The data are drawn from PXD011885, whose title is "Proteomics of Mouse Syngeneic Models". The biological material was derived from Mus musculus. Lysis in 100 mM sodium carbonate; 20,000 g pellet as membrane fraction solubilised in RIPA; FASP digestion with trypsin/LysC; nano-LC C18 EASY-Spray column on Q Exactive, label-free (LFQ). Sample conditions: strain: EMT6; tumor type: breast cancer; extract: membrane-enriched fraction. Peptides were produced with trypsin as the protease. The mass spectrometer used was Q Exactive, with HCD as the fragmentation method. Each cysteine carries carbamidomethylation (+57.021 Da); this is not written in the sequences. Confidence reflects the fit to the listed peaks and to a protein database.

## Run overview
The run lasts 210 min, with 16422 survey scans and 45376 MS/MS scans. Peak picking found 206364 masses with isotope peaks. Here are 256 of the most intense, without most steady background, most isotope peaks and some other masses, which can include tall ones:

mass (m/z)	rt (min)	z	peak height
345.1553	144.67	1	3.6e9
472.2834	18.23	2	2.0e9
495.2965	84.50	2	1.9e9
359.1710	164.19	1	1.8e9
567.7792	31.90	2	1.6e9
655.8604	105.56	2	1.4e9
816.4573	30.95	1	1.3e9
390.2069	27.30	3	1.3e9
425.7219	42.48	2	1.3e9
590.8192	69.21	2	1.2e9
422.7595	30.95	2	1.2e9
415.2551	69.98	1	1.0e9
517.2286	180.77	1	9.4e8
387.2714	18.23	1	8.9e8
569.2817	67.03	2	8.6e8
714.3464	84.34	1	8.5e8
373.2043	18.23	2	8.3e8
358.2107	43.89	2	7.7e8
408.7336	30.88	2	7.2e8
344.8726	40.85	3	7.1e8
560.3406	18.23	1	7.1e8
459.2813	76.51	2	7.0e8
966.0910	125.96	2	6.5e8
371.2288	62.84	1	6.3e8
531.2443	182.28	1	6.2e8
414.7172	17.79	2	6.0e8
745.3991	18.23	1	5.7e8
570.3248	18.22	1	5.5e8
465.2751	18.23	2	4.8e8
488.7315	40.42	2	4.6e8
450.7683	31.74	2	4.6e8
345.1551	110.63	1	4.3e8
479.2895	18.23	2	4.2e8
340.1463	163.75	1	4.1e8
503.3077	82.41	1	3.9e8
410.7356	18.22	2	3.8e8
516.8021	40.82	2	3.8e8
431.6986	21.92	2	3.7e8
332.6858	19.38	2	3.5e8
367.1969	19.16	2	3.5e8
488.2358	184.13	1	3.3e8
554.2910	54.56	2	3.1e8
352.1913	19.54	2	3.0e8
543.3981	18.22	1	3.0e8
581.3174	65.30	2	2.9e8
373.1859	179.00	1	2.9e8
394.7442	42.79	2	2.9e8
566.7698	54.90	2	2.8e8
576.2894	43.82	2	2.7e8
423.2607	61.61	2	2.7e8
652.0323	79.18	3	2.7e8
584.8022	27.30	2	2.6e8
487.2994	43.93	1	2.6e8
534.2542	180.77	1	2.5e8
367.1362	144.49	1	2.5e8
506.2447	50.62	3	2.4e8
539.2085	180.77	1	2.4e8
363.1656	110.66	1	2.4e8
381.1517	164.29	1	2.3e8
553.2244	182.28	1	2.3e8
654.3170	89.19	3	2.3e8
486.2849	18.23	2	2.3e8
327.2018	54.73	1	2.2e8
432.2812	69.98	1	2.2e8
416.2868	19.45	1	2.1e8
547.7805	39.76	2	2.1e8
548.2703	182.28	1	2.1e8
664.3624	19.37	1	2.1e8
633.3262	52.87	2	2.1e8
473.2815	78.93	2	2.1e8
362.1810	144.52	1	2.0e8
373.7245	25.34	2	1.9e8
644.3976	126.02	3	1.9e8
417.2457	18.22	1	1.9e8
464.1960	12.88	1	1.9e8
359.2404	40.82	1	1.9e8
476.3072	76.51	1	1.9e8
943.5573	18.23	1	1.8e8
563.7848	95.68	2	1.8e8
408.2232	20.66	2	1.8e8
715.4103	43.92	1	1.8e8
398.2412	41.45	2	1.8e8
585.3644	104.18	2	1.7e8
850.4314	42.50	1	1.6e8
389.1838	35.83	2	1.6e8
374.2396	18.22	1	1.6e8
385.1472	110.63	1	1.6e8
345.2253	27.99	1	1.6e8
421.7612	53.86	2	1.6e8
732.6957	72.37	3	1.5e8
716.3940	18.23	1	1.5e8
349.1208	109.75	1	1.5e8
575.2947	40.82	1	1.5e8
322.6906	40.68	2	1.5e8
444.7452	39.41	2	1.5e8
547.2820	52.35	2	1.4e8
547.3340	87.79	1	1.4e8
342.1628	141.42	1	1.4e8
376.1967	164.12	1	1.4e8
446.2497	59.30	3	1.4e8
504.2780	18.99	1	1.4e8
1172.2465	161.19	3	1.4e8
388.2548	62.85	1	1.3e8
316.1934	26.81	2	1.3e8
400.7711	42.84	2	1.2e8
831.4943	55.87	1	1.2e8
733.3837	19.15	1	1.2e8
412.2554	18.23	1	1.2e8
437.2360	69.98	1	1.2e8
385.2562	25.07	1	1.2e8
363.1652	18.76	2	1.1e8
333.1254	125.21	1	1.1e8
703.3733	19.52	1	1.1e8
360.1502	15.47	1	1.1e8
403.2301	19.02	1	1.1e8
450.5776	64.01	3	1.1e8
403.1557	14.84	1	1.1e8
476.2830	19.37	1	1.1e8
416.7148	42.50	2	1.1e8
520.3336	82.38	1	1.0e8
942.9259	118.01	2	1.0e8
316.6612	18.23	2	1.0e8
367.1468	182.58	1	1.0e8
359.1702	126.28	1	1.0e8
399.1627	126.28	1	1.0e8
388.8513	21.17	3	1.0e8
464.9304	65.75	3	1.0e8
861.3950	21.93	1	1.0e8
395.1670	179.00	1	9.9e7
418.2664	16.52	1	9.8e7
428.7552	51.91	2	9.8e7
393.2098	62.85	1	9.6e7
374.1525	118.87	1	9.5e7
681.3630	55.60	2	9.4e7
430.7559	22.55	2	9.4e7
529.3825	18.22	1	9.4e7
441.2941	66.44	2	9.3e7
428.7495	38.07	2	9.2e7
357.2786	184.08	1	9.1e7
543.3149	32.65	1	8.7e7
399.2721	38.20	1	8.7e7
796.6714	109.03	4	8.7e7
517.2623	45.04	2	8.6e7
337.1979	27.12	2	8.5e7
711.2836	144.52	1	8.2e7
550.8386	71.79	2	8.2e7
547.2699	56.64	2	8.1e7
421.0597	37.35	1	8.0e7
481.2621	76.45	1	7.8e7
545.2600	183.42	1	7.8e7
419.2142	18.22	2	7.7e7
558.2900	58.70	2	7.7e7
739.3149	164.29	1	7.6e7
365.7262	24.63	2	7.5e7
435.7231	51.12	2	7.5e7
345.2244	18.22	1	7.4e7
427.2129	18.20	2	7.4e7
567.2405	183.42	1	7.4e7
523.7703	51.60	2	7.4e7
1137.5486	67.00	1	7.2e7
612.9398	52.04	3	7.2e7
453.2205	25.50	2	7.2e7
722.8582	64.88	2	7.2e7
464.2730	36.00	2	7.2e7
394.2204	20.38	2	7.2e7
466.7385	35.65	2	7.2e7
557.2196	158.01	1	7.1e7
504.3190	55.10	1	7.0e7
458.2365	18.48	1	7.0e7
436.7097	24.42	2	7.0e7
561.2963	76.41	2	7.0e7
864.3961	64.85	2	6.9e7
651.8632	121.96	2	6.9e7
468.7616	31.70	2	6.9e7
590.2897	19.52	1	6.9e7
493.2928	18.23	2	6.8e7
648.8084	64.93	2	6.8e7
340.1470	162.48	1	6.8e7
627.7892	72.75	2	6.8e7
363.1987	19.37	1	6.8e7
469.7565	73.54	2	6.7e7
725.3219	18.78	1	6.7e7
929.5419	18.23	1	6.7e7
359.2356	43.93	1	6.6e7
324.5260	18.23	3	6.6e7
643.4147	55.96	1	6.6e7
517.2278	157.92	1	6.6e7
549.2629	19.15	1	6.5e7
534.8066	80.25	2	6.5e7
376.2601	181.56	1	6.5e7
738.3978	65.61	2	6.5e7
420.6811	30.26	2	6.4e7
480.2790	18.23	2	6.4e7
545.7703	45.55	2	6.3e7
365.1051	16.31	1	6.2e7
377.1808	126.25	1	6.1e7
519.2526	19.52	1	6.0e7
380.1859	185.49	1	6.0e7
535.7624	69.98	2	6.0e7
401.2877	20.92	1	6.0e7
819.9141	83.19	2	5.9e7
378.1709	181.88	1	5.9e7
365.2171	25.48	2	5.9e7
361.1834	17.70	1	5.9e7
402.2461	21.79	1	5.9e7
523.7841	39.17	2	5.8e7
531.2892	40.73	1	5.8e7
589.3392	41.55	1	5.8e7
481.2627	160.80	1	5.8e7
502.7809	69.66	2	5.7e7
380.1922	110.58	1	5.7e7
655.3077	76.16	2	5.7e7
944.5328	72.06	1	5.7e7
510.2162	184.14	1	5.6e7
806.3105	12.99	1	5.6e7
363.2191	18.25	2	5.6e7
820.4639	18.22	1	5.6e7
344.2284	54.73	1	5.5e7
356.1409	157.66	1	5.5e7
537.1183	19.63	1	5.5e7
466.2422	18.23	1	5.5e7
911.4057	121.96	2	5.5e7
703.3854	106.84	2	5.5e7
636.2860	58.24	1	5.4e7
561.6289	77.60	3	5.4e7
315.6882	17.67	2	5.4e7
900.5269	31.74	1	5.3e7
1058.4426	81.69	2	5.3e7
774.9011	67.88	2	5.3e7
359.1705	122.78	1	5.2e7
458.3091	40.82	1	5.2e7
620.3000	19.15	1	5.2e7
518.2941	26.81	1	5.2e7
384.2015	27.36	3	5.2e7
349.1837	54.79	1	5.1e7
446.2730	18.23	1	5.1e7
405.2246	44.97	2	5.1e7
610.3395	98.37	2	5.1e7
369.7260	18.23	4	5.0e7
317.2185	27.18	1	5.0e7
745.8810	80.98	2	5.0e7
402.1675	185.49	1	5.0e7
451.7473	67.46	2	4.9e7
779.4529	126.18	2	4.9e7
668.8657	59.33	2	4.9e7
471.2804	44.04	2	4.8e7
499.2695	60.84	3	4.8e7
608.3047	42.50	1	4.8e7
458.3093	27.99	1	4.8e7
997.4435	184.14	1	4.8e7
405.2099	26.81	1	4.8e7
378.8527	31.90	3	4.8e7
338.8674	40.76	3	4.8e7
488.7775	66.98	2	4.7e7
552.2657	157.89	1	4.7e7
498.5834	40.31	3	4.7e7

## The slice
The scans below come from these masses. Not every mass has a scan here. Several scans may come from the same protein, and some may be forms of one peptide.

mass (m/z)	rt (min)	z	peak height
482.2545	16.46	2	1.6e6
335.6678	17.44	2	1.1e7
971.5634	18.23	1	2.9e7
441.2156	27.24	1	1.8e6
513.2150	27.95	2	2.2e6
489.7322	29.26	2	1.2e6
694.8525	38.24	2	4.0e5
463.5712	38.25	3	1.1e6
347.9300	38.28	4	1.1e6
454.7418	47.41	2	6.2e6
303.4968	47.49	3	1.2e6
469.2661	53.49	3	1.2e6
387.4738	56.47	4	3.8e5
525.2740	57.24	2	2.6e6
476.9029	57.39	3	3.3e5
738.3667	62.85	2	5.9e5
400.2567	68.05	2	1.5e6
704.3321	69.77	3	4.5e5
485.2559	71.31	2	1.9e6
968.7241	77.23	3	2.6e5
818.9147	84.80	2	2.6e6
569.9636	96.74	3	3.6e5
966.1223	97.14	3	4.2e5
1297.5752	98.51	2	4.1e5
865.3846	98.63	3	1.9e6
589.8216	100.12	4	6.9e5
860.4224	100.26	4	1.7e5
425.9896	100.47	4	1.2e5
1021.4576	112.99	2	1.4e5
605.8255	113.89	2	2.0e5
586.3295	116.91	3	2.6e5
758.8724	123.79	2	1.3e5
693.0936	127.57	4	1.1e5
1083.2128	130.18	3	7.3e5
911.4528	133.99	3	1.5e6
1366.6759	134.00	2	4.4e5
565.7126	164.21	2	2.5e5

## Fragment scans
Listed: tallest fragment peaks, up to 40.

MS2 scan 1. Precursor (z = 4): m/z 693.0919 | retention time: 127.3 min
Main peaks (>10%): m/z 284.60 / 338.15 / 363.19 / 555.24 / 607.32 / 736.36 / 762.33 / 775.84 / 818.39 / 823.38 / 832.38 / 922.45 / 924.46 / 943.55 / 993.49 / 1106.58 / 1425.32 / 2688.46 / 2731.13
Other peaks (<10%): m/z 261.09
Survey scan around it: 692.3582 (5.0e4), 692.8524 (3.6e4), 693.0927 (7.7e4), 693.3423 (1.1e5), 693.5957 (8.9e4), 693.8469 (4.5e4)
Assigned peaks:
* 363.19 = y(3) +SEK
* 607.32 = y(5) +ML
* 736.36 = y(6) +E
* 823.38 = y(7) +S
* 922.45 = y(8) +V
* 993.49 = y(9) +A
* 1106.58 = y(10) +L
* 555.24 = b(10)(2+)
* 775.84 = b(14)(2+)
* 832.38 = b(15)(2+) +I
* 924.46 = b(17)(2+) +LA
Top hit: IGHTGM[+15.9949]ETEHIVDNILAVSEMLSEK, probability 90%

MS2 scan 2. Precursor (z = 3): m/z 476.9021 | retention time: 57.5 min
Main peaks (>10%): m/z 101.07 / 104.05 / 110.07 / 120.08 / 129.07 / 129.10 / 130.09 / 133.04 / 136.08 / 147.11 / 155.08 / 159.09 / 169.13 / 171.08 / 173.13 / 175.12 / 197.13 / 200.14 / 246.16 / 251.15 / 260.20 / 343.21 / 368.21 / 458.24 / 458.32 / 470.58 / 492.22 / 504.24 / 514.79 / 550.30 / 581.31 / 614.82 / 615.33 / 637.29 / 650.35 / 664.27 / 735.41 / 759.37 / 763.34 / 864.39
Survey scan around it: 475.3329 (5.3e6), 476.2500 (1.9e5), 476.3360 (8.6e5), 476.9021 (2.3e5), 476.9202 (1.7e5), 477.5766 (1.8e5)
Assigned peaks:
* 175.12 = y(1) +R
* 246.16 = y(2) +A
* 504.24 = y(4) +EE
* 664.27 = y(5) +C
* 763.34 = y(6) +V
* 864.39 = y(7) +T
* 492.22 = y(8)-H2O(2+)
* 200.14 = a(2)
* 110.07 = H immonium
* 133.04 = C(cam) immonium
Top hit: NLSLHTVCEEAR, probability 99%

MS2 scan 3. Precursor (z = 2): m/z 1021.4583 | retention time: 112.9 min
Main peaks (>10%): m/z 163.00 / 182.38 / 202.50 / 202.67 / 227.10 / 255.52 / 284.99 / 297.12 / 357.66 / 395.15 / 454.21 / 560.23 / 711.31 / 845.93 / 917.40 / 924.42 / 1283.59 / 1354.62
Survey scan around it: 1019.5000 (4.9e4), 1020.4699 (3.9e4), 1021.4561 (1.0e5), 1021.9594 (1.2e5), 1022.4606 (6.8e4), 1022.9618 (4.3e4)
Assigned peaks:
* 454.21 = y(3) +FCK
* 711.31 = y(5) +QE
* 924.42 = y(7) +NV
* 1283.59 = y(10) +DMI
* 1354.62 = y(11) +A
* 297.12 = b(3)-H2O
* 395.15 = b(4)-NH3
* 227.10 = internal-PE
* 560.23 = internal-PEFAD
Top hit: QADPEFADMINVQEFCK, probability 90%

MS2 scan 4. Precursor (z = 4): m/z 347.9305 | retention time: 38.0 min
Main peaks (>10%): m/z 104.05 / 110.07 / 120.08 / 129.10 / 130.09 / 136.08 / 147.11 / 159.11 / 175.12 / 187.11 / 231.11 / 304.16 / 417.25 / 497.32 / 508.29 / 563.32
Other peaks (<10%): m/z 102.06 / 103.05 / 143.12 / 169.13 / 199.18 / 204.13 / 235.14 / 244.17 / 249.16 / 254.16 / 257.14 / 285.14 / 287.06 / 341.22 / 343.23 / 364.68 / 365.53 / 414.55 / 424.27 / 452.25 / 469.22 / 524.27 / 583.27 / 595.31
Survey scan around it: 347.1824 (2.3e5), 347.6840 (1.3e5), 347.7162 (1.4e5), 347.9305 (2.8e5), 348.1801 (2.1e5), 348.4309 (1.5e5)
Assigned peaks:
* 147.11 = y(1) +K
* 244.17 = y(2) +P
* 497.32 = y(4) +PR
* 249.16 = y(4)(2+)
* 365.53 = y(9)(3+)
* 414.55 = y(10)(3+) +F
* 129.10 = y(1)-H2O
* 130.09 = y(1)-NH3
* 102.06 = E immonium
* 110.07 = H immonium
* 120.08 = F immonium
Top hit: FFHETETPRPK, probability 99%

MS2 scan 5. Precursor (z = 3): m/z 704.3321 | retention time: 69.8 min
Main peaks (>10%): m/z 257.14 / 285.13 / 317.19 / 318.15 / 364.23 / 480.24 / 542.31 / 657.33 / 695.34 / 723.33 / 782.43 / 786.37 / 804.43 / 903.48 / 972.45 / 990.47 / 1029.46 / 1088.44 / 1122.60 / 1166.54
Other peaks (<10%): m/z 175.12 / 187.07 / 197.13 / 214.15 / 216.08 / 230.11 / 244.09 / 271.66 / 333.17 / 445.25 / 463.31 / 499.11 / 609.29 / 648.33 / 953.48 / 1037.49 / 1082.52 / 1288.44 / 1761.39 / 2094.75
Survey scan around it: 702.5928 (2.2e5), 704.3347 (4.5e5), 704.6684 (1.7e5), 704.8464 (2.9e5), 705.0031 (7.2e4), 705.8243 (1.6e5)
Assigned peaks:
* 175.12 = y(1) +R
* 317.19 = y(3) +AA
* 445.25 = y(4) +Q
* 542.31 = y(5) +P
* 271.66 = y(5)(2+)
* 657.33 = y(6) +D
* 786.37 = y(7) +E
* 972.45 = y(9) +GE
* 1029.46 = y(10) +G
* 364.23 = b(3) +ILH
* 463.31 = b(4) +V
* 782.43 = b(7) +N[+0.9840]GF
* 953.48 = b(9) +NG
* 1082.52 = b(10) +E
* 187.07 = internal-GE
* 244.09 = internal-GEG
Top hit: ILHVN[+0.9840]GFNGEGGEEDPQAAR, probability 85% or ILHVNGFN[+0.9840]GEGGEEDPQAAR, probability 10%
These differ only in where the modification sits.

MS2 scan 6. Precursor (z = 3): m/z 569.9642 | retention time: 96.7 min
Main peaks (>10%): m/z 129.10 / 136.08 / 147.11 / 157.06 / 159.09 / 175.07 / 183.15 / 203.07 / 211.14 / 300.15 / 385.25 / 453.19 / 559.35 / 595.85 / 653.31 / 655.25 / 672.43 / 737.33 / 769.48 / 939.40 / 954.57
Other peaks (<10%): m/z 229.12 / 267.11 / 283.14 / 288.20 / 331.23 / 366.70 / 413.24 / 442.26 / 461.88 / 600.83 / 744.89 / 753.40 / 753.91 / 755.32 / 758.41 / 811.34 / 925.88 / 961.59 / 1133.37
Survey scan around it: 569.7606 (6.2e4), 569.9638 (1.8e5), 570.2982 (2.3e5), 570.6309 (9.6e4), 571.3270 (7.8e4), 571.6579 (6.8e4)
Assigned peaks:
* 147.11 = y(1) +K
* 331.23 = y(3) +AL
* 559.35 = y(5) +VE
* 672.43 = y(6) +I
* 769.48 = y(7) +P
* 385.25 = y(7)(2+)
* 954.57 = y(9) +GQ
* 595.85 = y(11)(2+) +HV
* 203.07 = b(2) +SD
* 655.25 = b(5) +WEH
* 811.34 = b(7) +VG
* 939.40 = b(8) +Q
* 129.10 = y(1)-H2O
* 442.26 = y(4)-H2O
* 744.89 = y(13)-NH3(2+)
* 175.07 = a(2)
* 183.15 = internal-PI-CO
* 211.14 = internal-PI
* 229.12 = internal-VE
* 267.11 = internal-EH
* 283.14 = internal-GQP
* 300.15 = internal-VEA
* 413.24 = internal-IVEA
* 453.19 = internal-WEH
* 159.09 = W immonium
Top hit: SDWEHVGQPIVEALK, probability 99%

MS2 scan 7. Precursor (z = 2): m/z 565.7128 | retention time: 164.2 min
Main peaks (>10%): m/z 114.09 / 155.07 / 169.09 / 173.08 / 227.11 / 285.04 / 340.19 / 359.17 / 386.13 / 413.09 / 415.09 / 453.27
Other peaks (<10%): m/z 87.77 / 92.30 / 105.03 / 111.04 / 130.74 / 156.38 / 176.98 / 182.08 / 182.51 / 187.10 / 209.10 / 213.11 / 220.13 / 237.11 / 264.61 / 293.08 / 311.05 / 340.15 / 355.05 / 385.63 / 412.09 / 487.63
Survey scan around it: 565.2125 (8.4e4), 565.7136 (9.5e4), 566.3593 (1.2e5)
Assigned peaks: no ion series assigned
Top hit: none found

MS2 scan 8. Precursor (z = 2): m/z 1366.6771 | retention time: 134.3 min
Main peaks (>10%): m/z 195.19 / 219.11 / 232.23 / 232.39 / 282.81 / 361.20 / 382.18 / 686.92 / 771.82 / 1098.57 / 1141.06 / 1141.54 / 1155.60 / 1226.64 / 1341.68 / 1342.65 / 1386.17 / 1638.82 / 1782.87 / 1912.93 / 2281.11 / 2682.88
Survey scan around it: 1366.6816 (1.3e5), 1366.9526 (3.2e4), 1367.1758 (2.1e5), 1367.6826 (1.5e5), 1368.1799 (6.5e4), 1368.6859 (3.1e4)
Assigned peaks:
* 361.20 = y(2) +WR
* 1098.57 = y(9)
* 1155.60 = y(10) +G
* 1226.64 = y(11) +A
* 1341.68 = y(12) +D
* 1638.82 = y(15) +PSL
* 1782.87 = y(17) +GS
* 219.11 = b(2) +FA
* 382.18 = b(3) +Y
Top hit: FAYAPSALEGSPSLDAGPPPFGLEWR, probability 90%

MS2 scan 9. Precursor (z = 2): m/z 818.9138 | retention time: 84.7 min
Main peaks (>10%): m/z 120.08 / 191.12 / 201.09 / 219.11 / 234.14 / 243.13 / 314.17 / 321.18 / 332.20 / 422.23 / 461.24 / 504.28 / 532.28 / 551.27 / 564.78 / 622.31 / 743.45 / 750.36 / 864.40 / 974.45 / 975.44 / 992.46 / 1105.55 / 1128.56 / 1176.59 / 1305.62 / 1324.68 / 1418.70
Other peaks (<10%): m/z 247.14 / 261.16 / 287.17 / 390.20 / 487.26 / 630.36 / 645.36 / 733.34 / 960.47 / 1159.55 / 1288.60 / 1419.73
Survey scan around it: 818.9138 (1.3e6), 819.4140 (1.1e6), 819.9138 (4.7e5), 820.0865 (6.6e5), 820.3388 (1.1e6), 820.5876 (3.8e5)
Assigned peaks:
* 234.14 = y(2) +SK
* 321.18 = y(3) +S
* 422.23 = y(4) +T
* 551.27 = y(5) +E
* 622.31 = y(6) +A
* 750.36 = y(7) +Q
* 864.40 = y(8) +N
* 992.46 = y(9) +Q
* 1105.55 = y(10) +L
* 1176.59 = y(11) +A
* 1305.62 = y(12) +E
* 1418.70 = y(13) +L
* 219.11 = b(2) +AF
* 332.20 = b(3) +L
* 461.24 = b(4) +E
* 532.28 = b(5) +A
* 645.36 = b(6) +L
* 733.34 = y(7)-NH3
* 974.45 = y(9)-H2O
* 975.44 = y(9)-NH3
* 1159.55 = y(11)-NH3
* 1288.60 = y(12)-NH3
* 191.12 = a(2)
* 504.28 = a(5)
* 201.09 = internal-EA
* 243.13 = internal-LE
* 261.16 = internal-FL
* 314.17 = internal-LEA
* 390.20 = internal-FLE
* 120.08 = F immonium
Top hit: AFLEALQNQAETSSK, probability 99%

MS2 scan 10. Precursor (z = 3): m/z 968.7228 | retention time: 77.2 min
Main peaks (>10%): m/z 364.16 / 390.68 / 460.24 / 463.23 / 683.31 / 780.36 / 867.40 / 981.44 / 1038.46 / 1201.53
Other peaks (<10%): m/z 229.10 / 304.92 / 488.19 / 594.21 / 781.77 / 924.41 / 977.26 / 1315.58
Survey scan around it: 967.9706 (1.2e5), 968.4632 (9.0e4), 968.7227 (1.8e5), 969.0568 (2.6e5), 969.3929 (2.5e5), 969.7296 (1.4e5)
Assigned peaks:
* 463.23 = y(5)
* 683.31 = y(7) +GY
* 780.36 = y(8) +P
* 390.68 = y(8)(2+)
* 867.40 = y(9) +S
* 924.41 = y(10) +G
* 981.44 = y(11) +G
* 1038.46 = y(12) +G
* 1201.53 = y(13) +Y
* 1315.58 = y(15) +GG
* 229.10 = b(4)
* 488.19 = b(7)-H2O
Top hit: GGGGYGGSGDGYNGFGNDGGYGGGSPGYSGGSR, probability 90%

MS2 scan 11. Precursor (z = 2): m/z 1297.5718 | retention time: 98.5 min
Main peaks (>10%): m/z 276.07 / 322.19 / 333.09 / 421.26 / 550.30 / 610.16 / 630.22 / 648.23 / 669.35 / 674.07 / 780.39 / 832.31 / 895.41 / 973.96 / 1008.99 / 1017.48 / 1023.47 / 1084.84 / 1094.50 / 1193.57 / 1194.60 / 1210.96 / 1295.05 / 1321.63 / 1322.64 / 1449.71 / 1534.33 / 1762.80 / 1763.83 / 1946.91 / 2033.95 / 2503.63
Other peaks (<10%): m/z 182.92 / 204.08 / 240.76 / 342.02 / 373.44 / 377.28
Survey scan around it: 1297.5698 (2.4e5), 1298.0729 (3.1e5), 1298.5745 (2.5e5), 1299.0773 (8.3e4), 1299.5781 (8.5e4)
Assigned peaks:
* 322.19 = y(2) +FR
* 421.26 = y(3) +V
* 550.30 = y(4) +E
* 780.39 = y(6) +TE
* 895.41 = y(7) +D
* 1023.47 = y(8) +Q
* 1094.50 = y(9) +A
* 1193.57 = y(10) +V
* 1321.63 = y(11) +Q
* 1449.71 = y(12) +Q
* 1762.80 = y(15) +PSE
* 1946.91 = y(17) +PS
* 973.96 = y(17)(2+)
* 2033.95 = y(18) +S
* 1017.48 = y(18)(2+)
* 648.23 = b(6)
* 832.31 = b(8) +PS
* 630.22 = b(6)-H2O
* 276.07 = internal-CD
* 333.09 = internal-GCD
Top hit: VGCDESPSPSEQQVAQDTEEVFR, probability 99%

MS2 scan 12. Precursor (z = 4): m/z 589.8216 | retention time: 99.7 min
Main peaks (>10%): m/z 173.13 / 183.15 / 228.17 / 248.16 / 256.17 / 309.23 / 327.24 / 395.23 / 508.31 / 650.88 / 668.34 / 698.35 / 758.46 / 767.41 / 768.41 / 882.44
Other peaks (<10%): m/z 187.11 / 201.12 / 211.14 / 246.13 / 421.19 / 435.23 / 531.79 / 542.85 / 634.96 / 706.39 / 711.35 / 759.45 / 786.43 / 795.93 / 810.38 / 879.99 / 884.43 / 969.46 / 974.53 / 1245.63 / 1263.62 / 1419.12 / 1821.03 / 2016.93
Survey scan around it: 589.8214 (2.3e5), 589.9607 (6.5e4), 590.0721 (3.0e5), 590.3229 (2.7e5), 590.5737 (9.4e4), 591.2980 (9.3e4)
Assigned peaks:
* 248.16 = y(2) +TK
* 395.23 = y(3) +F
* 508.31 = y(4) +L
* 668.34 = y(5) +C
* 767.41 = y(6) +V
* 882.44 = y(7) +D
* 969.46 = y(8) +S
* 228.17 = b(2) +VK
* 327.24 = b(3) +V
* 542.85 = b(10)(2+)
* 650.88 = b(12)(2+) +SE
* 211.14 = b(2)-NH3
* 309.23 = b(3)-H2O
* 173.13 = internal-SI-CO
* 201.12 = internal-SI
* 421.19 = internal-CLF
* 435.23 = internal-LPHS
Top hit: VKVPLPHSILSESSDVCLFTK, probability 99%

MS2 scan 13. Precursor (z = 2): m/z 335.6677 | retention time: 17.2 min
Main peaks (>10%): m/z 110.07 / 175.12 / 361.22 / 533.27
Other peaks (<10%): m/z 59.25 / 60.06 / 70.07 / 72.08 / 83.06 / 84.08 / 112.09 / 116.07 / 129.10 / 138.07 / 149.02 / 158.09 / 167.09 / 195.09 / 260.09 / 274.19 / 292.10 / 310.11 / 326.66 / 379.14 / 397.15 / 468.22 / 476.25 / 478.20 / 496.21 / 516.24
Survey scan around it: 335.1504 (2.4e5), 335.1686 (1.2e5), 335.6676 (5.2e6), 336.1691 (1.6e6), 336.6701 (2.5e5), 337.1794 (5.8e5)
Assigned peaks: no ion series assigned
Top hit: unidentified

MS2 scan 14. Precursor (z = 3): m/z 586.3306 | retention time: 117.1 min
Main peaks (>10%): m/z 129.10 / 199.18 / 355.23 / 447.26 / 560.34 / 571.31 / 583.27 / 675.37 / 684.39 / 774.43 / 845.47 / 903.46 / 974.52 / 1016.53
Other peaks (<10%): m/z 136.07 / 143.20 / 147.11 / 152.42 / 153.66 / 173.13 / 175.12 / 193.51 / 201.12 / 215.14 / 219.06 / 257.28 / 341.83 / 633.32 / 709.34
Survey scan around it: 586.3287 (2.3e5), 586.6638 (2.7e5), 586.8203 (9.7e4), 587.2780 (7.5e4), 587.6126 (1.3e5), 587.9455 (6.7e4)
Assigned peaks:
* 147.11 = y(1) +K
* 447.26 = y(5)
* 560.34 = y(6) +I
* 675.37 = y(7) +D
* 774.43 = y(8) +V
* 845.47 = y(9) +A
* 974.52 = y(10) +E
* 355.23 = b(3) +ILQ
* 571.31 = b(5) +TD
* 684.39 = b(6) +I
* 129.10 = y(1)-H2O
* 201.12 = y(2)-NH3
* 199.18 = a(2)
Top hit: ILQTDIVEAVDIASAAK, probability 99%

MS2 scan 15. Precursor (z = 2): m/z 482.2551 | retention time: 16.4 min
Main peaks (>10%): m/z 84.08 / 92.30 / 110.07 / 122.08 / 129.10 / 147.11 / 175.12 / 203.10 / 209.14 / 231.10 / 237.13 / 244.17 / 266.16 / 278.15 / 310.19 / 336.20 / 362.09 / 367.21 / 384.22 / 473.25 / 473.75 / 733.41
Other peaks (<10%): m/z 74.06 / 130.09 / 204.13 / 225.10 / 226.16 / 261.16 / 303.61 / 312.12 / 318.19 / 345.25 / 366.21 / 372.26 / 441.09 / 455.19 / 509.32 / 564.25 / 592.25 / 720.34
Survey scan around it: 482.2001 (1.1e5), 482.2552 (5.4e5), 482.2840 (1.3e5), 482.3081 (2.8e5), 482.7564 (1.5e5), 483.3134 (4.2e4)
Assigned peaks:
* 147.11 = y(1) +K
* 244.17 = y(2) +P
* 372.26 = y(3) +K
* 509.32 = y(4) +H
* 733.41 = y(6) +SH
* 367.21 = y(6)(2+)
* 231.10 = b(2) +TE
* 455.19 = b(4) +SH
* 592.25 = b(5) +H
* 720.34 = b(6) +K
* 129.10 = y(1)-H2O
* 130.09 = y(1)-NH3
* 226.16 = y(2)-H2O
* 74.06 = a(1)
* 203.10 = a(2)
* 564.25 = a(5)
* 473.25 = prec-H2O(2+)
* 84.08 = K-NH3 immonium
* 110.07 = H immonium
* 473.75 = prec-H2O(2+)+i
Top hit: TESHHKPK, probability 99%

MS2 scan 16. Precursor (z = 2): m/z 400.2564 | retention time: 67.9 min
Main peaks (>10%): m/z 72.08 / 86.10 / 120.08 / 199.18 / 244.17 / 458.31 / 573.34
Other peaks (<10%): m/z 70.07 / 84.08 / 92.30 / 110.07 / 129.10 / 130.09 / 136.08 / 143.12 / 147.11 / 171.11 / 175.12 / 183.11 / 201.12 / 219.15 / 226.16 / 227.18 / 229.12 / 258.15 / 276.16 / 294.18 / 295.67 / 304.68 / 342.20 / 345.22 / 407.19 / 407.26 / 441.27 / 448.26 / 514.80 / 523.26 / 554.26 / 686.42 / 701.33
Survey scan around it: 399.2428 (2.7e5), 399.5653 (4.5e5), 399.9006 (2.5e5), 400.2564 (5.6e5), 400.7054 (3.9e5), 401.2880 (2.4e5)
Assigned peaks:
* 175.12 = y(1) +R
* 345.22 = y(3) +VA
* 458.31 = y(4) +I
* 573.34 = y(5) +D
* 686.42 = y(6) +L
* 227.18 = b(2) +LL
* 342.20 = b(3) +D
* 199.18 = a(2)
* 143.12 = internal-VA-CO
* 171.11 = internal-VA
* 441.27 = internal-LDIV
* 72.08 = V immonium
* 86.10 = L/I immonium
Top hit: LLDIVAR, probability 70% or anything else, probability 30%

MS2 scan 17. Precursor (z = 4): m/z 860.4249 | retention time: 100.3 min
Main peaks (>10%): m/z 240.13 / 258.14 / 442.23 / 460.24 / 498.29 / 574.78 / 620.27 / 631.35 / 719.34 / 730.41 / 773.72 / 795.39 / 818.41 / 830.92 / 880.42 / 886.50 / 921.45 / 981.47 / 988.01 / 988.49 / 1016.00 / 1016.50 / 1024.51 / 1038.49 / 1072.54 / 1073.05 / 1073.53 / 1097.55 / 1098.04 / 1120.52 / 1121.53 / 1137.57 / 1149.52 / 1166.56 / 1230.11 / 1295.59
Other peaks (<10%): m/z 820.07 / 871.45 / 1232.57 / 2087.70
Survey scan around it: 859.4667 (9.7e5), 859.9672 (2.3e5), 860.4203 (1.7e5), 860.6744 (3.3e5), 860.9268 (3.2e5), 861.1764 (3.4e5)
Assigned peaks:
* 460.24 = y(4)
* 620.27 = y(5) +C
* 719.34 = y(6) +V
* 818.41 = y(7) +V
* 981.47 = y(8) +Y
* 1038.49 = y(9) +G
* 1166.56 = y(10) +Q
* 1295.59 = y(11) +E
* 258.14 = b(2) +KE
* 631.35 = b(5) +PLY
* 730.41 = b(6) +V
* 886.50 = b(8) +GV
* 1016.00 = b(19)(2+)
* 1072.54 = b(20)(2+) +L
* 820.07 = b(23)(3+) +EQG
* 442.23 = y(4)-H2O
* 1149.52 = y(10)-NH3
* 574.78 = y(10)-H2O(2+)
* 240.13 = b(2)-H2O
* 871.45 = b(16)-H2O(2+)
* 921.45 = b(17)-NH3(2+)
* 1073.05 = b(20)(2+)+i
Top hit: KEPLYVGVDDDKEVATVDGLEQGYVVCPSEK, probability 90%

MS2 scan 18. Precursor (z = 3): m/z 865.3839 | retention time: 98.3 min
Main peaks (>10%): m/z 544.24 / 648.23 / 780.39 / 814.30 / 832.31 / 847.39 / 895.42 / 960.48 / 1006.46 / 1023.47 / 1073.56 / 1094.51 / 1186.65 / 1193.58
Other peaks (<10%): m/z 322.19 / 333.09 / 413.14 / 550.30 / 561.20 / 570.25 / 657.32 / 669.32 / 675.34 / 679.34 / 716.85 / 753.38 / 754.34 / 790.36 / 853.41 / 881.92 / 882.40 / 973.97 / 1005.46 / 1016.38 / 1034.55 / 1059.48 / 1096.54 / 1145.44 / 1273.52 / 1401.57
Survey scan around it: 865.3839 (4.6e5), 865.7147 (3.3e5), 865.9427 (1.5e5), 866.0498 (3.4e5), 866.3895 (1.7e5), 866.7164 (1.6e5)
Same neutral mass as scan 11, at another charge and at about the same time. Shared peaks include scan 11's y(2), y(4), y(6), y(7), y(8), y(9), y(10) and y(17)(2+).
Assigned peaks:
* 322.19 = y(2) +FR
* 550.30 = y(4) +EV
* 679.34 = y(5) +E
* 780.39 = y(6) +T
* 895.42 = y(7) +D
* 1023.47 = y(8) +Q
* 1094.51 = y(9) +A
* 1193.58 = y(10) +V
* 881.92 = y(15)(2+)
* 973.97 = y(17)(2+) +PS
* 561.20 = b(5)
* 648.23 = b(6) +S
* 832.31 = b(8) +PS
* 1145.44 = b(11) +PSE
* 1273.52 = b(12) +Q
* 1401.57 = b(13) +Q
* 1005.46 = y(8)-H2O
* 1006.46 = y(8)-NH3
* 716.85 = y(12)-NH3(2+)
* 814.30 = b(8)-H2O
* 333.09 = internal-GCD
* 570.25 = internal-PSEQQ
* 669.32 = internal-PSEQQV
Top hit: VGCDESPSPSEQQVAQDTEEVFR, probability 99%

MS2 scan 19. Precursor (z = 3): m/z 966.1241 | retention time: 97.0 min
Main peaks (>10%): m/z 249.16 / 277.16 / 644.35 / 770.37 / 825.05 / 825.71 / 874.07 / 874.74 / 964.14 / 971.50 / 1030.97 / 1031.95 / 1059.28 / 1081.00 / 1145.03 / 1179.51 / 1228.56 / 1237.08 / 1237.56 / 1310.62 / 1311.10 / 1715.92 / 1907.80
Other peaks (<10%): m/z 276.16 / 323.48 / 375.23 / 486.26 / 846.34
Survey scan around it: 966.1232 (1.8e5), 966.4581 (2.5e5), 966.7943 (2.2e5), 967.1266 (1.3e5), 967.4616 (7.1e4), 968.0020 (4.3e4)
Assigned peaks:
* 276.16 = y(2) +EK
* 375.23 = y(3) +V
* 644.35 = y(6) +PTA
* 971.50 = y(9) +PET
* 486.26 = y(9)(2+)
* 1030.97 = y(18)(2+)
* 1145.03 = y(20)(2+) +EV
* 1237.08 = y(22)(2+) +PS
* 825.05 = y(22)(3+)
* 1310.62 = y(23)(2+) +F
* 874.07 = y(23)(3+)
* 277.16 = b(2) +YL
* 1311.10 = b(23)(2+)
* 1228.56 = y(22)-NH3(2+)
* 249.16 = a(2)
Top hit: YLFPSEVELDCEDEAKPETPTAVEK, probability 90%

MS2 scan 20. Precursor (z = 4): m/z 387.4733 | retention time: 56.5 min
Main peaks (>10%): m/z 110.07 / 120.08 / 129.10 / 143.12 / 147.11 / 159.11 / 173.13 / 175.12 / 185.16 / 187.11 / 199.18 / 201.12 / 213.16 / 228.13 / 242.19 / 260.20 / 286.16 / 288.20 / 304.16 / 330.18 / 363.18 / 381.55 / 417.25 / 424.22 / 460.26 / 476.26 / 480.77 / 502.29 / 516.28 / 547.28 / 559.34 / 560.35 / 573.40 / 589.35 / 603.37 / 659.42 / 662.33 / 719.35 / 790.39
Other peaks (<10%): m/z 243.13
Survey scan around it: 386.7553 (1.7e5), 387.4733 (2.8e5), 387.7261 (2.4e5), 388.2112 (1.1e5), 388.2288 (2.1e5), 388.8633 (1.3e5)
Assigned peaks:
* 175.12 = y(1) +R
* 304.16 = y(2) +E
* 417.25 = y(3) +L
* 242.19 = b(2) +IK
* 480.77 = b(9)(2+)
* 516.28 = b(10)(2+) +A
* 228.13 = internal-GAV
* 110.07 = H immonium
Top hit: IKAPQDHIGAVLER, probability 90%

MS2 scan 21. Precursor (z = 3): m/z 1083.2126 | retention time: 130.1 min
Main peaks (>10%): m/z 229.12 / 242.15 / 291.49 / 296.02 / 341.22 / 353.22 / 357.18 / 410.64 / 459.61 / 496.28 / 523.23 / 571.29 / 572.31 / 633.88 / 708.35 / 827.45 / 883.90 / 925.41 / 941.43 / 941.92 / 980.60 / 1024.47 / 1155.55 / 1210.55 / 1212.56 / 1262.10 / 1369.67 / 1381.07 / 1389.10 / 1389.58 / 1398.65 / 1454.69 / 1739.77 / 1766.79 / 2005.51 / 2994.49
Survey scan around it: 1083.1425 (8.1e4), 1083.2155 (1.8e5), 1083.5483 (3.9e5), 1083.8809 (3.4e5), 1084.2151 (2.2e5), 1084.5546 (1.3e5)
Assigned peaks:
* 571.29 = y(5)
* 708.35 = y(6) +H
* 925.41 = y(8) +GC
* 1024.47 = y(9) +V
* 1210.55 = y(10) +W
* 1766.79 = y(16)
* 883.90 = y(16)(2+)
* 941.43 = y(17)(2+) +D
* 1212.56 = y(22)(2+)
* 1262.10 = y(23)(2+) +V
* 341.22 = b(3) +VLQ
* 229.12 = internal-ID
* 242.15 = internal-LQ
Top hit: VLQLGTLVDNLSIDPSSGDIWVGCHPNGQR, probability 90%

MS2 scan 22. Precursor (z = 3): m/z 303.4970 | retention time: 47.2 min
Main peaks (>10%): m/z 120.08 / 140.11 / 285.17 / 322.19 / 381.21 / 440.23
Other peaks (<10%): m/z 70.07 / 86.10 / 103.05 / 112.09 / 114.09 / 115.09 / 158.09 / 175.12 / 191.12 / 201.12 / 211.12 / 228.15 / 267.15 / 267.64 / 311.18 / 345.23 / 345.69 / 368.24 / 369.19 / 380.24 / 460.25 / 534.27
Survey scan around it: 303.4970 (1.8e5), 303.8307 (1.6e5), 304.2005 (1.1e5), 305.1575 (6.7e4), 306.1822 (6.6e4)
Assigned peaks:
* 175.12 = y(1) +R
* 322.19 = y(2) +F
* 534.27 = y(4) +PD
* 267.64 = y(4)(2+)
* 345.69 = y(5)(2+) +R
* 381.21 = y(6)(2+) +A
* 158.09 = y(1)-NH3
* 191.12 = a(2)
* 228.15 = internal-AR
* 440.23 = internal-ARPD
* 70.07 = P immonium
* 112.09 = R-NH3 immonium
* 120.08 = F immonium
Top hit: FARPDFR, probability 99%

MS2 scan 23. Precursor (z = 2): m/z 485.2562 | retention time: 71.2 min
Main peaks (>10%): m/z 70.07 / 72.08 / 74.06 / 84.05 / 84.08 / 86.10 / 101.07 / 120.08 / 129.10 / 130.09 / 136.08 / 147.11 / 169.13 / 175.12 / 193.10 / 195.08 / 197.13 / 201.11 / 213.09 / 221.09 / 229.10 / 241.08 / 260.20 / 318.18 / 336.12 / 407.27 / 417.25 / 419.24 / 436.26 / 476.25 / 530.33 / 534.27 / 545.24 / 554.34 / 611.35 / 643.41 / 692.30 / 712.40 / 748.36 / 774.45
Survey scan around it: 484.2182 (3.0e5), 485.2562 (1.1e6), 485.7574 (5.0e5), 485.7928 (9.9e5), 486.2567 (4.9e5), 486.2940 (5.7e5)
Assigned peaks:
* 147.11 = y(1) +K
* 260.20 = y(2) +L
* 407.27 = y(3) +F
* 554.34 = y(4) +F
* 611.35 = y(5) +G
* 712.40 = y(6) +T
* 129.10 = y(1)-H2O
* 130.09 = y(1)-NH3
* 241.08 = b(2)-NH3
* 545.24 = b(5)-H2O
* 692.30 = b(6)-H2O
* 101.07 = a(1)
* 476.25 = prec-H2O(2+)
* 74.06 = T immonium
* 84.05 = E-H2O immonium
* 84.08 = K-NH3 immonium
* 86.10 = L/I immonium
* 120.08 = F immonium
Top hit: QETGFFLK, probability 99%

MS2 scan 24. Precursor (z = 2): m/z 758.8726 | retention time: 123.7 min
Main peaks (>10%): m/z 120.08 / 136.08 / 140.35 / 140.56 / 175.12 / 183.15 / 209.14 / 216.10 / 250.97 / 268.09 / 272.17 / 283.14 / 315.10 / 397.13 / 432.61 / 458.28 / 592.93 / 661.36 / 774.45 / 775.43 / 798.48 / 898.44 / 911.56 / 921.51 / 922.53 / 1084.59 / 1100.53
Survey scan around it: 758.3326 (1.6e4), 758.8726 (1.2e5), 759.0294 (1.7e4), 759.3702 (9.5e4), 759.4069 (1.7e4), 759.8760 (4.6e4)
Assigned peaks:
* 175.12 = y(1) +R
* 272.17 = y(2) +P
* 661.36 = y(5) +IFE
* 774.45 = y(6) +I
* 921.51 = y(7) +F
* 1084.59 = y(8) +Y
* 120.08 = F immonium
* 136.08 = Y immonium
Top hit: DSTEYFIIFEPR, probability 99%

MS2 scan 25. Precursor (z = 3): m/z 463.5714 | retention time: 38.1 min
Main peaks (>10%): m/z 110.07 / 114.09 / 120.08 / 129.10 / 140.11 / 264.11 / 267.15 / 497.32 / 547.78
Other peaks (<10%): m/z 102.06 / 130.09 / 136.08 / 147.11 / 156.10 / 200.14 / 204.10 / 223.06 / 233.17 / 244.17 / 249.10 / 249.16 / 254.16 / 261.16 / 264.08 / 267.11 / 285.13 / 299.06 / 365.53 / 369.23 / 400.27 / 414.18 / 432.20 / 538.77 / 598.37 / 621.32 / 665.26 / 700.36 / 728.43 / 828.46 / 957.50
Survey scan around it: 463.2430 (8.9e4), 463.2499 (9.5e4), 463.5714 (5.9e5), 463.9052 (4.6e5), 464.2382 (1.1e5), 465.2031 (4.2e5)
The same neutral mass as scan 4, at another charge and at about the same time. The peaks in common include scan 4's y(1), y(2), y(4), y(4)(2+) and y(9)(3+).
Assigned peaks:
* 147.11 = y(1) +K
* 244.17 = y(2) +P
* 400.27 = y(3) +R
* 497.32 = y(4) +P
* 249.16 = y(4)(2+)
* 598.37 = y(5) +T
* 828.46 = y(7) +TE
* 957.50 = y(8) +E
* 547.78 = y(9)(2+) +H
* 365.53 = y(9)(3+)
* 621.32 = y(10)(2+) +F
* 432.20 = b(3) +FFH
* 129.10 = y(1)-H2O
* 130.09 = y(1)-NH3
* 538.77 = y(9)-H2O(2+)
* 267.15 = a(2)
* 249.10 = internal-HE-H2O
* 254.16 = internal-PR
* 267.11 = internal-HE
* 285.13 = internal-FH
* 414.18 = internal-FHE
* 102.06 = E immonium
* 110.07 = H immonium
* 120.08 = F immonium
Top hit: FFHETETPRPK, probability 99%

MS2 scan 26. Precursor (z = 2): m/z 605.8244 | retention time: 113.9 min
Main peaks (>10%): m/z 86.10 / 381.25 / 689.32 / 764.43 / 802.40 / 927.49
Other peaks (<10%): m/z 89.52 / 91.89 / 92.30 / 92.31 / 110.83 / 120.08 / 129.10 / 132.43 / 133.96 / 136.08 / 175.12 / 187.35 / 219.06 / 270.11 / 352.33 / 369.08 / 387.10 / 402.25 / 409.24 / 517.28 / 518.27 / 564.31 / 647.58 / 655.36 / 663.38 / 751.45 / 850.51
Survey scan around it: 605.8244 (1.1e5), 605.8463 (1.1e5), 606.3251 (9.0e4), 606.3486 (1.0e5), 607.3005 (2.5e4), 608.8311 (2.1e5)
Assigned peaks:
* 175.12 = y(1) +R
* 402.25 = y(3) +IN
* 517.28 = y(4) +D
* 689.32 = y(6) +GD
* 802.40 = y(7) +I
* 409.24 = b(4)
* 381.25 = a(4)
* 86.10 = L/I immonium
Top hit: [-17.0265]-QLALIGDDINR, probability 99%
Likely co-fragmented peptide: LGIYTVLFER (2+, m/z 605.85): y(4) 564.31, y(5) 663.38, y(6) 764.43, y(7) 927.49

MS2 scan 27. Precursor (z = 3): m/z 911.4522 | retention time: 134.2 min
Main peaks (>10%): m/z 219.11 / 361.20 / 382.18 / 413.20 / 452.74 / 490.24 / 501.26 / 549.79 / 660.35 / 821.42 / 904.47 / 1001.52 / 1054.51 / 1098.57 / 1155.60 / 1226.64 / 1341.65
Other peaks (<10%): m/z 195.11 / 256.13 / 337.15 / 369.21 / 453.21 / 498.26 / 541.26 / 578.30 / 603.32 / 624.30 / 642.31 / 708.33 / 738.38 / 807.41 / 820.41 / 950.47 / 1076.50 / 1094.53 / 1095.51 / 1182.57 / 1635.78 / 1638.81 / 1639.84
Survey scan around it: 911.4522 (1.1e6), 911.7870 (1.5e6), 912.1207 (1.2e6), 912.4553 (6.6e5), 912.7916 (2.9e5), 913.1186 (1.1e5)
Same neutral mass as scan 8, in a different charge state and at about the same time. The peaks in common include that scan's b(2), b(3), y(2), y(9), y(10), y(11) and y(15).
Assigned peaks:
* 361.20 = y(2) +WR
* 490.24 = y(3) +E
* 603.32 = y(4) +L
* 660.35 = y(5) +G
* 807.41 = y(6) +F
* 904.47 = y(7) +P
* 452.74 = y(7)(2+)
* 1001.52 = y(8) +P
* 501.26 = y(8)(2+)
* 1098.57 = y(9) +P
* 549.79 = y(9)(2+)
* 1155.60 = y(10) +G
* 578.30 = y(10)(2+)
* 1226.64 = y(11) +A
* 1341.65 = y(12) +D
* 1638.81 = y(15) +PSL
* 219.11 = b(2) +FA
* 382.18 = b(3) +Y
* 453.21 = b(4) +A
* 708.33 = b(7) +PSA
* 821.42 = b(8) +L
* 950.47 = b(9) +E
* 1094.53 = b(11) +GS
* 1076.50 = b(11)-H2O
* 195.11 = internal-PP
* 256.13 = internal-APS
* 369.21 = internal-PSAL
* 413.20 = internal-PSLD
* 498.26 = internal-PSALE
* 541.26 = internal-PSLDAG
Top hit: FAYAPSALEGSPSLDAGPPPFGLEWR, probability 99%

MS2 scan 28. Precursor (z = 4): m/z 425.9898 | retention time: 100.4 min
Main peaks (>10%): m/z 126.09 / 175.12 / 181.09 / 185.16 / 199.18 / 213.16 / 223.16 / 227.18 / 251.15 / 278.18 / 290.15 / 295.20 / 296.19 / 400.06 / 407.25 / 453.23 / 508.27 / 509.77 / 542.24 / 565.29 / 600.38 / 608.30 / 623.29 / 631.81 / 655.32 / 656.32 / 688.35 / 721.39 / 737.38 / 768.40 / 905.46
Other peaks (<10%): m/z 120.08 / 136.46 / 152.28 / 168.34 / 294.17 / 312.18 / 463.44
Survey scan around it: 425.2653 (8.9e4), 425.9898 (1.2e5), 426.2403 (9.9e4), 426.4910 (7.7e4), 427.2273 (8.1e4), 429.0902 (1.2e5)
Assigned peaks:
* 175.12 = y(1) +R
* 290.15 = y(2) +D
* 542.24 = y(4) +HD
* 655.32 = y(5) +L
* 768.40 = y(6) +L
* 905.46 = y(7) +H
* 453.23 = y(7)(2+)
* 509.77 = y(8)(2+) +I
* 631.81 = y(10)(2+) +DE
* 688.35 = y(11)(2+) +L
* 227.18 = b(2) +LI
* 565.29 = y(9)-H2O(2+)
* 199.18 = a(2)
* 185.16 = internal-IV-CO
* 213.16 = internal-IV
* 223.16 = internal-IH-CO
* 251.15 = internal-IH
Top hit: LIVLDEIHLLHDDR, probability 99%

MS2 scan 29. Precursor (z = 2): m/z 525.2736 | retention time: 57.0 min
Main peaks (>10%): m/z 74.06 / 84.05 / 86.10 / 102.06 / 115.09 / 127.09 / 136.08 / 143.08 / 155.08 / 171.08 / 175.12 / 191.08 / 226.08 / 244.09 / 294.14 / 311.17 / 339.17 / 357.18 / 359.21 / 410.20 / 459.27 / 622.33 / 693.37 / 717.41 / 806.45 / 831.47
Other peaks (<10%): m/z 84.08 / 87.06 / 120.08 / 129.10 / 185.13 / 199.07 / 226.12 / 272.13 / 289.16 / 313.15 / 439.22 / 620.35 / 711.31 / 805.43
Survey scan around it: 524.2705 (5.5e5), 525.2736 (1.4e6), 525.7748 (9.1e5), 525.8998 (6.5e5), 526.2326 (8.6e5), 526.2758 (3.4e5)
Assigned peaks:
* 175.12 = y(1) +R
* 289.16 = y(2) +N
* 459.27 = y(4) +GL
* 622.33 = y(5) +Y
* 693.37 = y(6) +A
* 806.45 = y(7) +I
* 244.09 = b(2) +EN
* 357.18 = b(3) +I
* 272.13 = y(2)-NH3
* 226.08 = b(2)-H2O
* 339.17 = b(3)-H2O
* 410.20 = b(4)-H2O
* 102.06 = a(1)
* 185.13 = internal-IA
* 84.05 = E-H2O immonium
* 86.10 = L/I immonium
* 87.06 = N immonium
* 136.08 = Y immonium
Top hit: ENIAYGLNR, probability 99%

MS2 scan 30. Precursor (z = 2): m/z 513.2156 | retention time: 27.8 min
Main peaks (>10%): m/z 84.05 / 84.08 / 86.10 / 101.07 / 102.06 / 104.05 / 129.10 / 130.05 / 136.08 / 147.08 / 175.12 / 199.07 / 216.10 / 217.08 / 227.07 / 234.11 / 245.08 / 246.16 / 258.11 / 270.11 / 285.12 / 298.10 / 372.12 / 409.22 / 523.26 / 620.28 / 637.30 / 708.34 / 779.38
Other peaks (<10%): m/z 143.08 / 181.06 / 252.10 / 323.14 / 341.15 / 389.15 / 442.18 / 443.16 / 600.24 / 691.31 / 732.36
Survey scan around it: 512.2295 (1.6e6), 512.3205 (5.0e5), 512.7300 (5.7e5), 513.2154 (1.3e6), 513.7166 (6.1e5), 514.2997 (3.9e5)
Assigned peaks:
* 147.08 = y(1) +Q
* 234.11 = y(2) +S
* 258.11 = b(2) +QE
* 389.15 = b(3) +M
* 130.05 = y(1)-NH3
* 216.10 = y(2)-H2O
* 217.08 = y(2)-NH3
* 372.12 = b(3)-NH3
* 442.18 = b(4)-H2O
* 443.16 = b(4)-NH3
* 600.24 = b(6)-H2O
* 101.07 = a(1)
* 84.05 = E-H2O immonium
* 102.06 = E immonium
* 104.05 = M immonium
Top hit: QEMASASSSQ, probability 80% or anything else, probability 20%

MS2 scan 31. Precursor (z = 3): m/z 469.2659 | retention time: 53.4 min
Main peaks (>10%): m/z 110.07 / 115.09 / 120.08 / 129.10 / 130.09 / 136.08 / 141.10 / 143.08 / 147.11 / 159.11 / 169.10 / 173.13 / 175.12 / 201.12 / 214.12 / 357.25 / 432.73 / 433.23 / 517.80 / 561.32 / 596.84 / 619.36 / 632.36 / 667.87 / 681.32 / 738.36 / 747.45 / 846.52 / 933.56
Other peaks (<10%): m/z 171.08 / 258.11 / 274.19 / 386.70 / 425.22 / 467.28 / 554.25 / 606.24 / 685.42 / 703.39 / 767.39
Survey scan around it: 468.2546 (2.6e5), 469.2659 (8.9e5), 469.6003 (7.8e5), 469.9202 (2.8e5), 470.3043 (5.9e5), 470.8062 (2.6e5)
Assigned peaks:
* 175.12 = y(1) +R
* 619.36 = y(5)
* 747.45 = y(6) +K
* 846.52 = y(7) +V
* 933.56 = y(8) +S
* 467.28 = y(8)(2+)
* 517.80 = y(9)(2+) +T
* 561.32 = y(10)(2+) +S
* 596.84 = y(11)(2+) +A
* 632.36 = y(12)(2+) +A
* 667.87 = y(13)(2+) +A
* 143.08 = b(2) +AA
* 214.12 = b(3) +A
* 115.09 = a(2)
* 120.08 = F immonium
Top hit: AAAASTSVKPIFSR, probability 99%

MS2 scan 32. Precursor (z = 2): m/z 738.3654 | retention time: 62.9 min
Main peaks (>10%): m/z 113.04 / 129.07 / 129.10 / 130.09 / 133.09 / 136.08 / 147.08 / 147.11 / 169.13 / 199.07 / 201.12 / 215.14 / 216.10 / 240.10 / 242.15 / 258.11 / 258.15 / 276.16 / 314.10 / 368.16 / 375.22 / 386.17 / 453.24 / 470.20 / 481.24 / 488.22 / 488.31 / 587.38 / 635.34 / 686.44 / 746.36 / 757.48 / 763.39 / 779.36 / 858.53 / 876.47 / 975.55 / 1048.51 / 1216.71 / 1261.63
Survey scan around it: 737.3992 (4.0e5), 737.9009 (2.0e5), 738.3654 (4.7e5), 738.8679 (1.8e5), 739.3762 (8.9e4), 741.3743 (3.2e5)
Assigned peaks:
* 147.11 = y(1) +K
* 276.16 = y(2) +E
* 375.22 = y(3) +V
* 488.31 = y(4) +I
* 587.38 = y(5) +V
* 686.44 = y(6) +V
* 757.48 = y(7) +A
* 858.53 = y(8) +T
* 216.10 = b(2) +TN
* 129.10 = y(1)-H2O
* 130.09 = y(1)-NH3
* 258.15 = y(2)-H2O
* 199.07 = b(2)-NH3
* 314.10 = b(3)-NH3
Top hit: TNDDGDTAVVIVEK, probability 99%

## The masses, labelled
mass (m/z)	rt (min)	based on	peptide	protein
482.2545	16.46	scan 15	TESHHKPK	Hist1h2af
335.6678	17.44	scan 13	no label	-
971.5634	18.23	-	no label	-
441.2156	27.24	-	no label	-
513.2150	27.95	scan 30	QEMASASSSQ (uncertain)	Hnrnpa1, if the peptide is right
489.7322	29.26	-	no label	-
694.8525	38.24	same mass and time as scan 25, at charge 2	FFHETETPRPK	Ndufa6
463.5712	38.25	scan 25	FFHETETPRPK	Ndufa6
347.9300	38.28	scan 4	FFHETETPRPK	Ndufa6
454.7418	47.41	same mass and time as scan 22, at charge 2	FARPDFR	Arl6ip5
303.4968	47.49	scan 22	FARPDFR	Arl6ip5
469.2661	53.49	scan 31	AAAASTSVKPIFSR	Ndufa6
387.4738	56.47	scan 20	IKAPQDHIGAVLER	Gnl2
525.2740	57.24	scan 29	ENIAYGLNR	Tap1
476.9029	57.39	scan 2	NLSLHTVCEEAR	Lias
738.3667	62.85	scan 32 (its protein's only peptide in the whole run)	TNDDGDTAVVIVEK	Stx2 (rests on one peptide)
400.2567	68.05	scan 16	LLDIVAR (uncertain)	Trap1, if the peptide is right
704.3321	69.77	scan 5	ILHVN[+0.9840]GFNGEGGEEDPQAAR (site uncertain)	Gnas
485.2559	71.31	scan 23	QETGFFLK	Tap1
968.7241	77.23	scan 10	GGGGYGGSGDGYNGFGNDGGYGGGSPGYSGGSR	a variant or close relative of Hnrnpa1
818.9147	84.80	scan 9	AFLEALQNQAETSSK	Trap1
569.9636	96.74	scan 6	SDWEHVGQPIVEALK	Gemin4
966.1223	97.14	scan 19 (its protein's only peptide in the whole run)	YLFPSEVELDCEDEAKPETPTAVEK	Tmem128 (rests on one peptide)
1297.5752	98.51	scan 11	VGCDESPSPSEQQVAQDTEEVFR	Bak1
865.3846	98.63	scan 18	VGCDESPSPSEQQVAQDTEEVFR	Bak1
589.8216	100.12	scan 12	VKVPLPHSILSESSDVCLFTK	Rsl1d1
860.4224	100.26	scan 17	KEPLYVGVDDDKEVATVDGLEQGYVVCPSEK	Ddx18
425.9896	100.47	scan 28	LIVLDEIHLLHDDR	Snrnp200
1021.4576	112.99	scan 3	QADPEFADMINVQEFCK	Kif23
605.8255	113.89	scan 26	[-17.0265]-QLALIGDDINR	Bak1
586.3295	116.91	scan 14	ILQTDIVEAVDIASAAK	Wdr46
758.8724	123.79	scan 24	DSTEYFIIFEPR	Smchd1
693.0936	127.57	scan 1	IGHTGM[+15.9949]ETEHIVDNILAVSEMLSEK	Rsl1d1
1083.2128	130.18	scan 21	VLQLGTLVDNLSIDPSSGDIWVGCHPNGQR	Pon2
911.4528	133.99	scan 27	FAYAPSALEGSPSLDAGPPPFGLEWR	Tapbp
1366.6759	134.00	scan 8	FAYAPSALEGSPSLDAGPPPFGLEWR	Tapbp
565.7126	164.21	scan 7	no label	-

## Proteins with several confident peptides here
- Scans 1 and 12: 2 peptides of Ribosomal L1 domain-containing protein 1 (Rsl1d1, Q8BVY0). These scans cover residues 80-100 and 215-239 of its 452 residues.
- Scans 4, 25 and 31: 2 peptides of NADH dehydrogenase [ubiquinone] 1 alpha subcomplex subunit 6 (Ndufa6, Q9CQZ5). These scans cover residues 13-26 and 109-119 of its 131 residues.
- Scans 11, 18 and 26: 2 peptides of Bcl-2 homologous antagonist/killer (Bak1, O08734). These scans cover residues 12-34 and 75-85 of its 209 residues.
- Scans 23 and 29: 2 peptides of Antigen peptide transporter 1 (Tap1, P21958). These scans cover residues 247-254 and 573-581 of its 724 residues.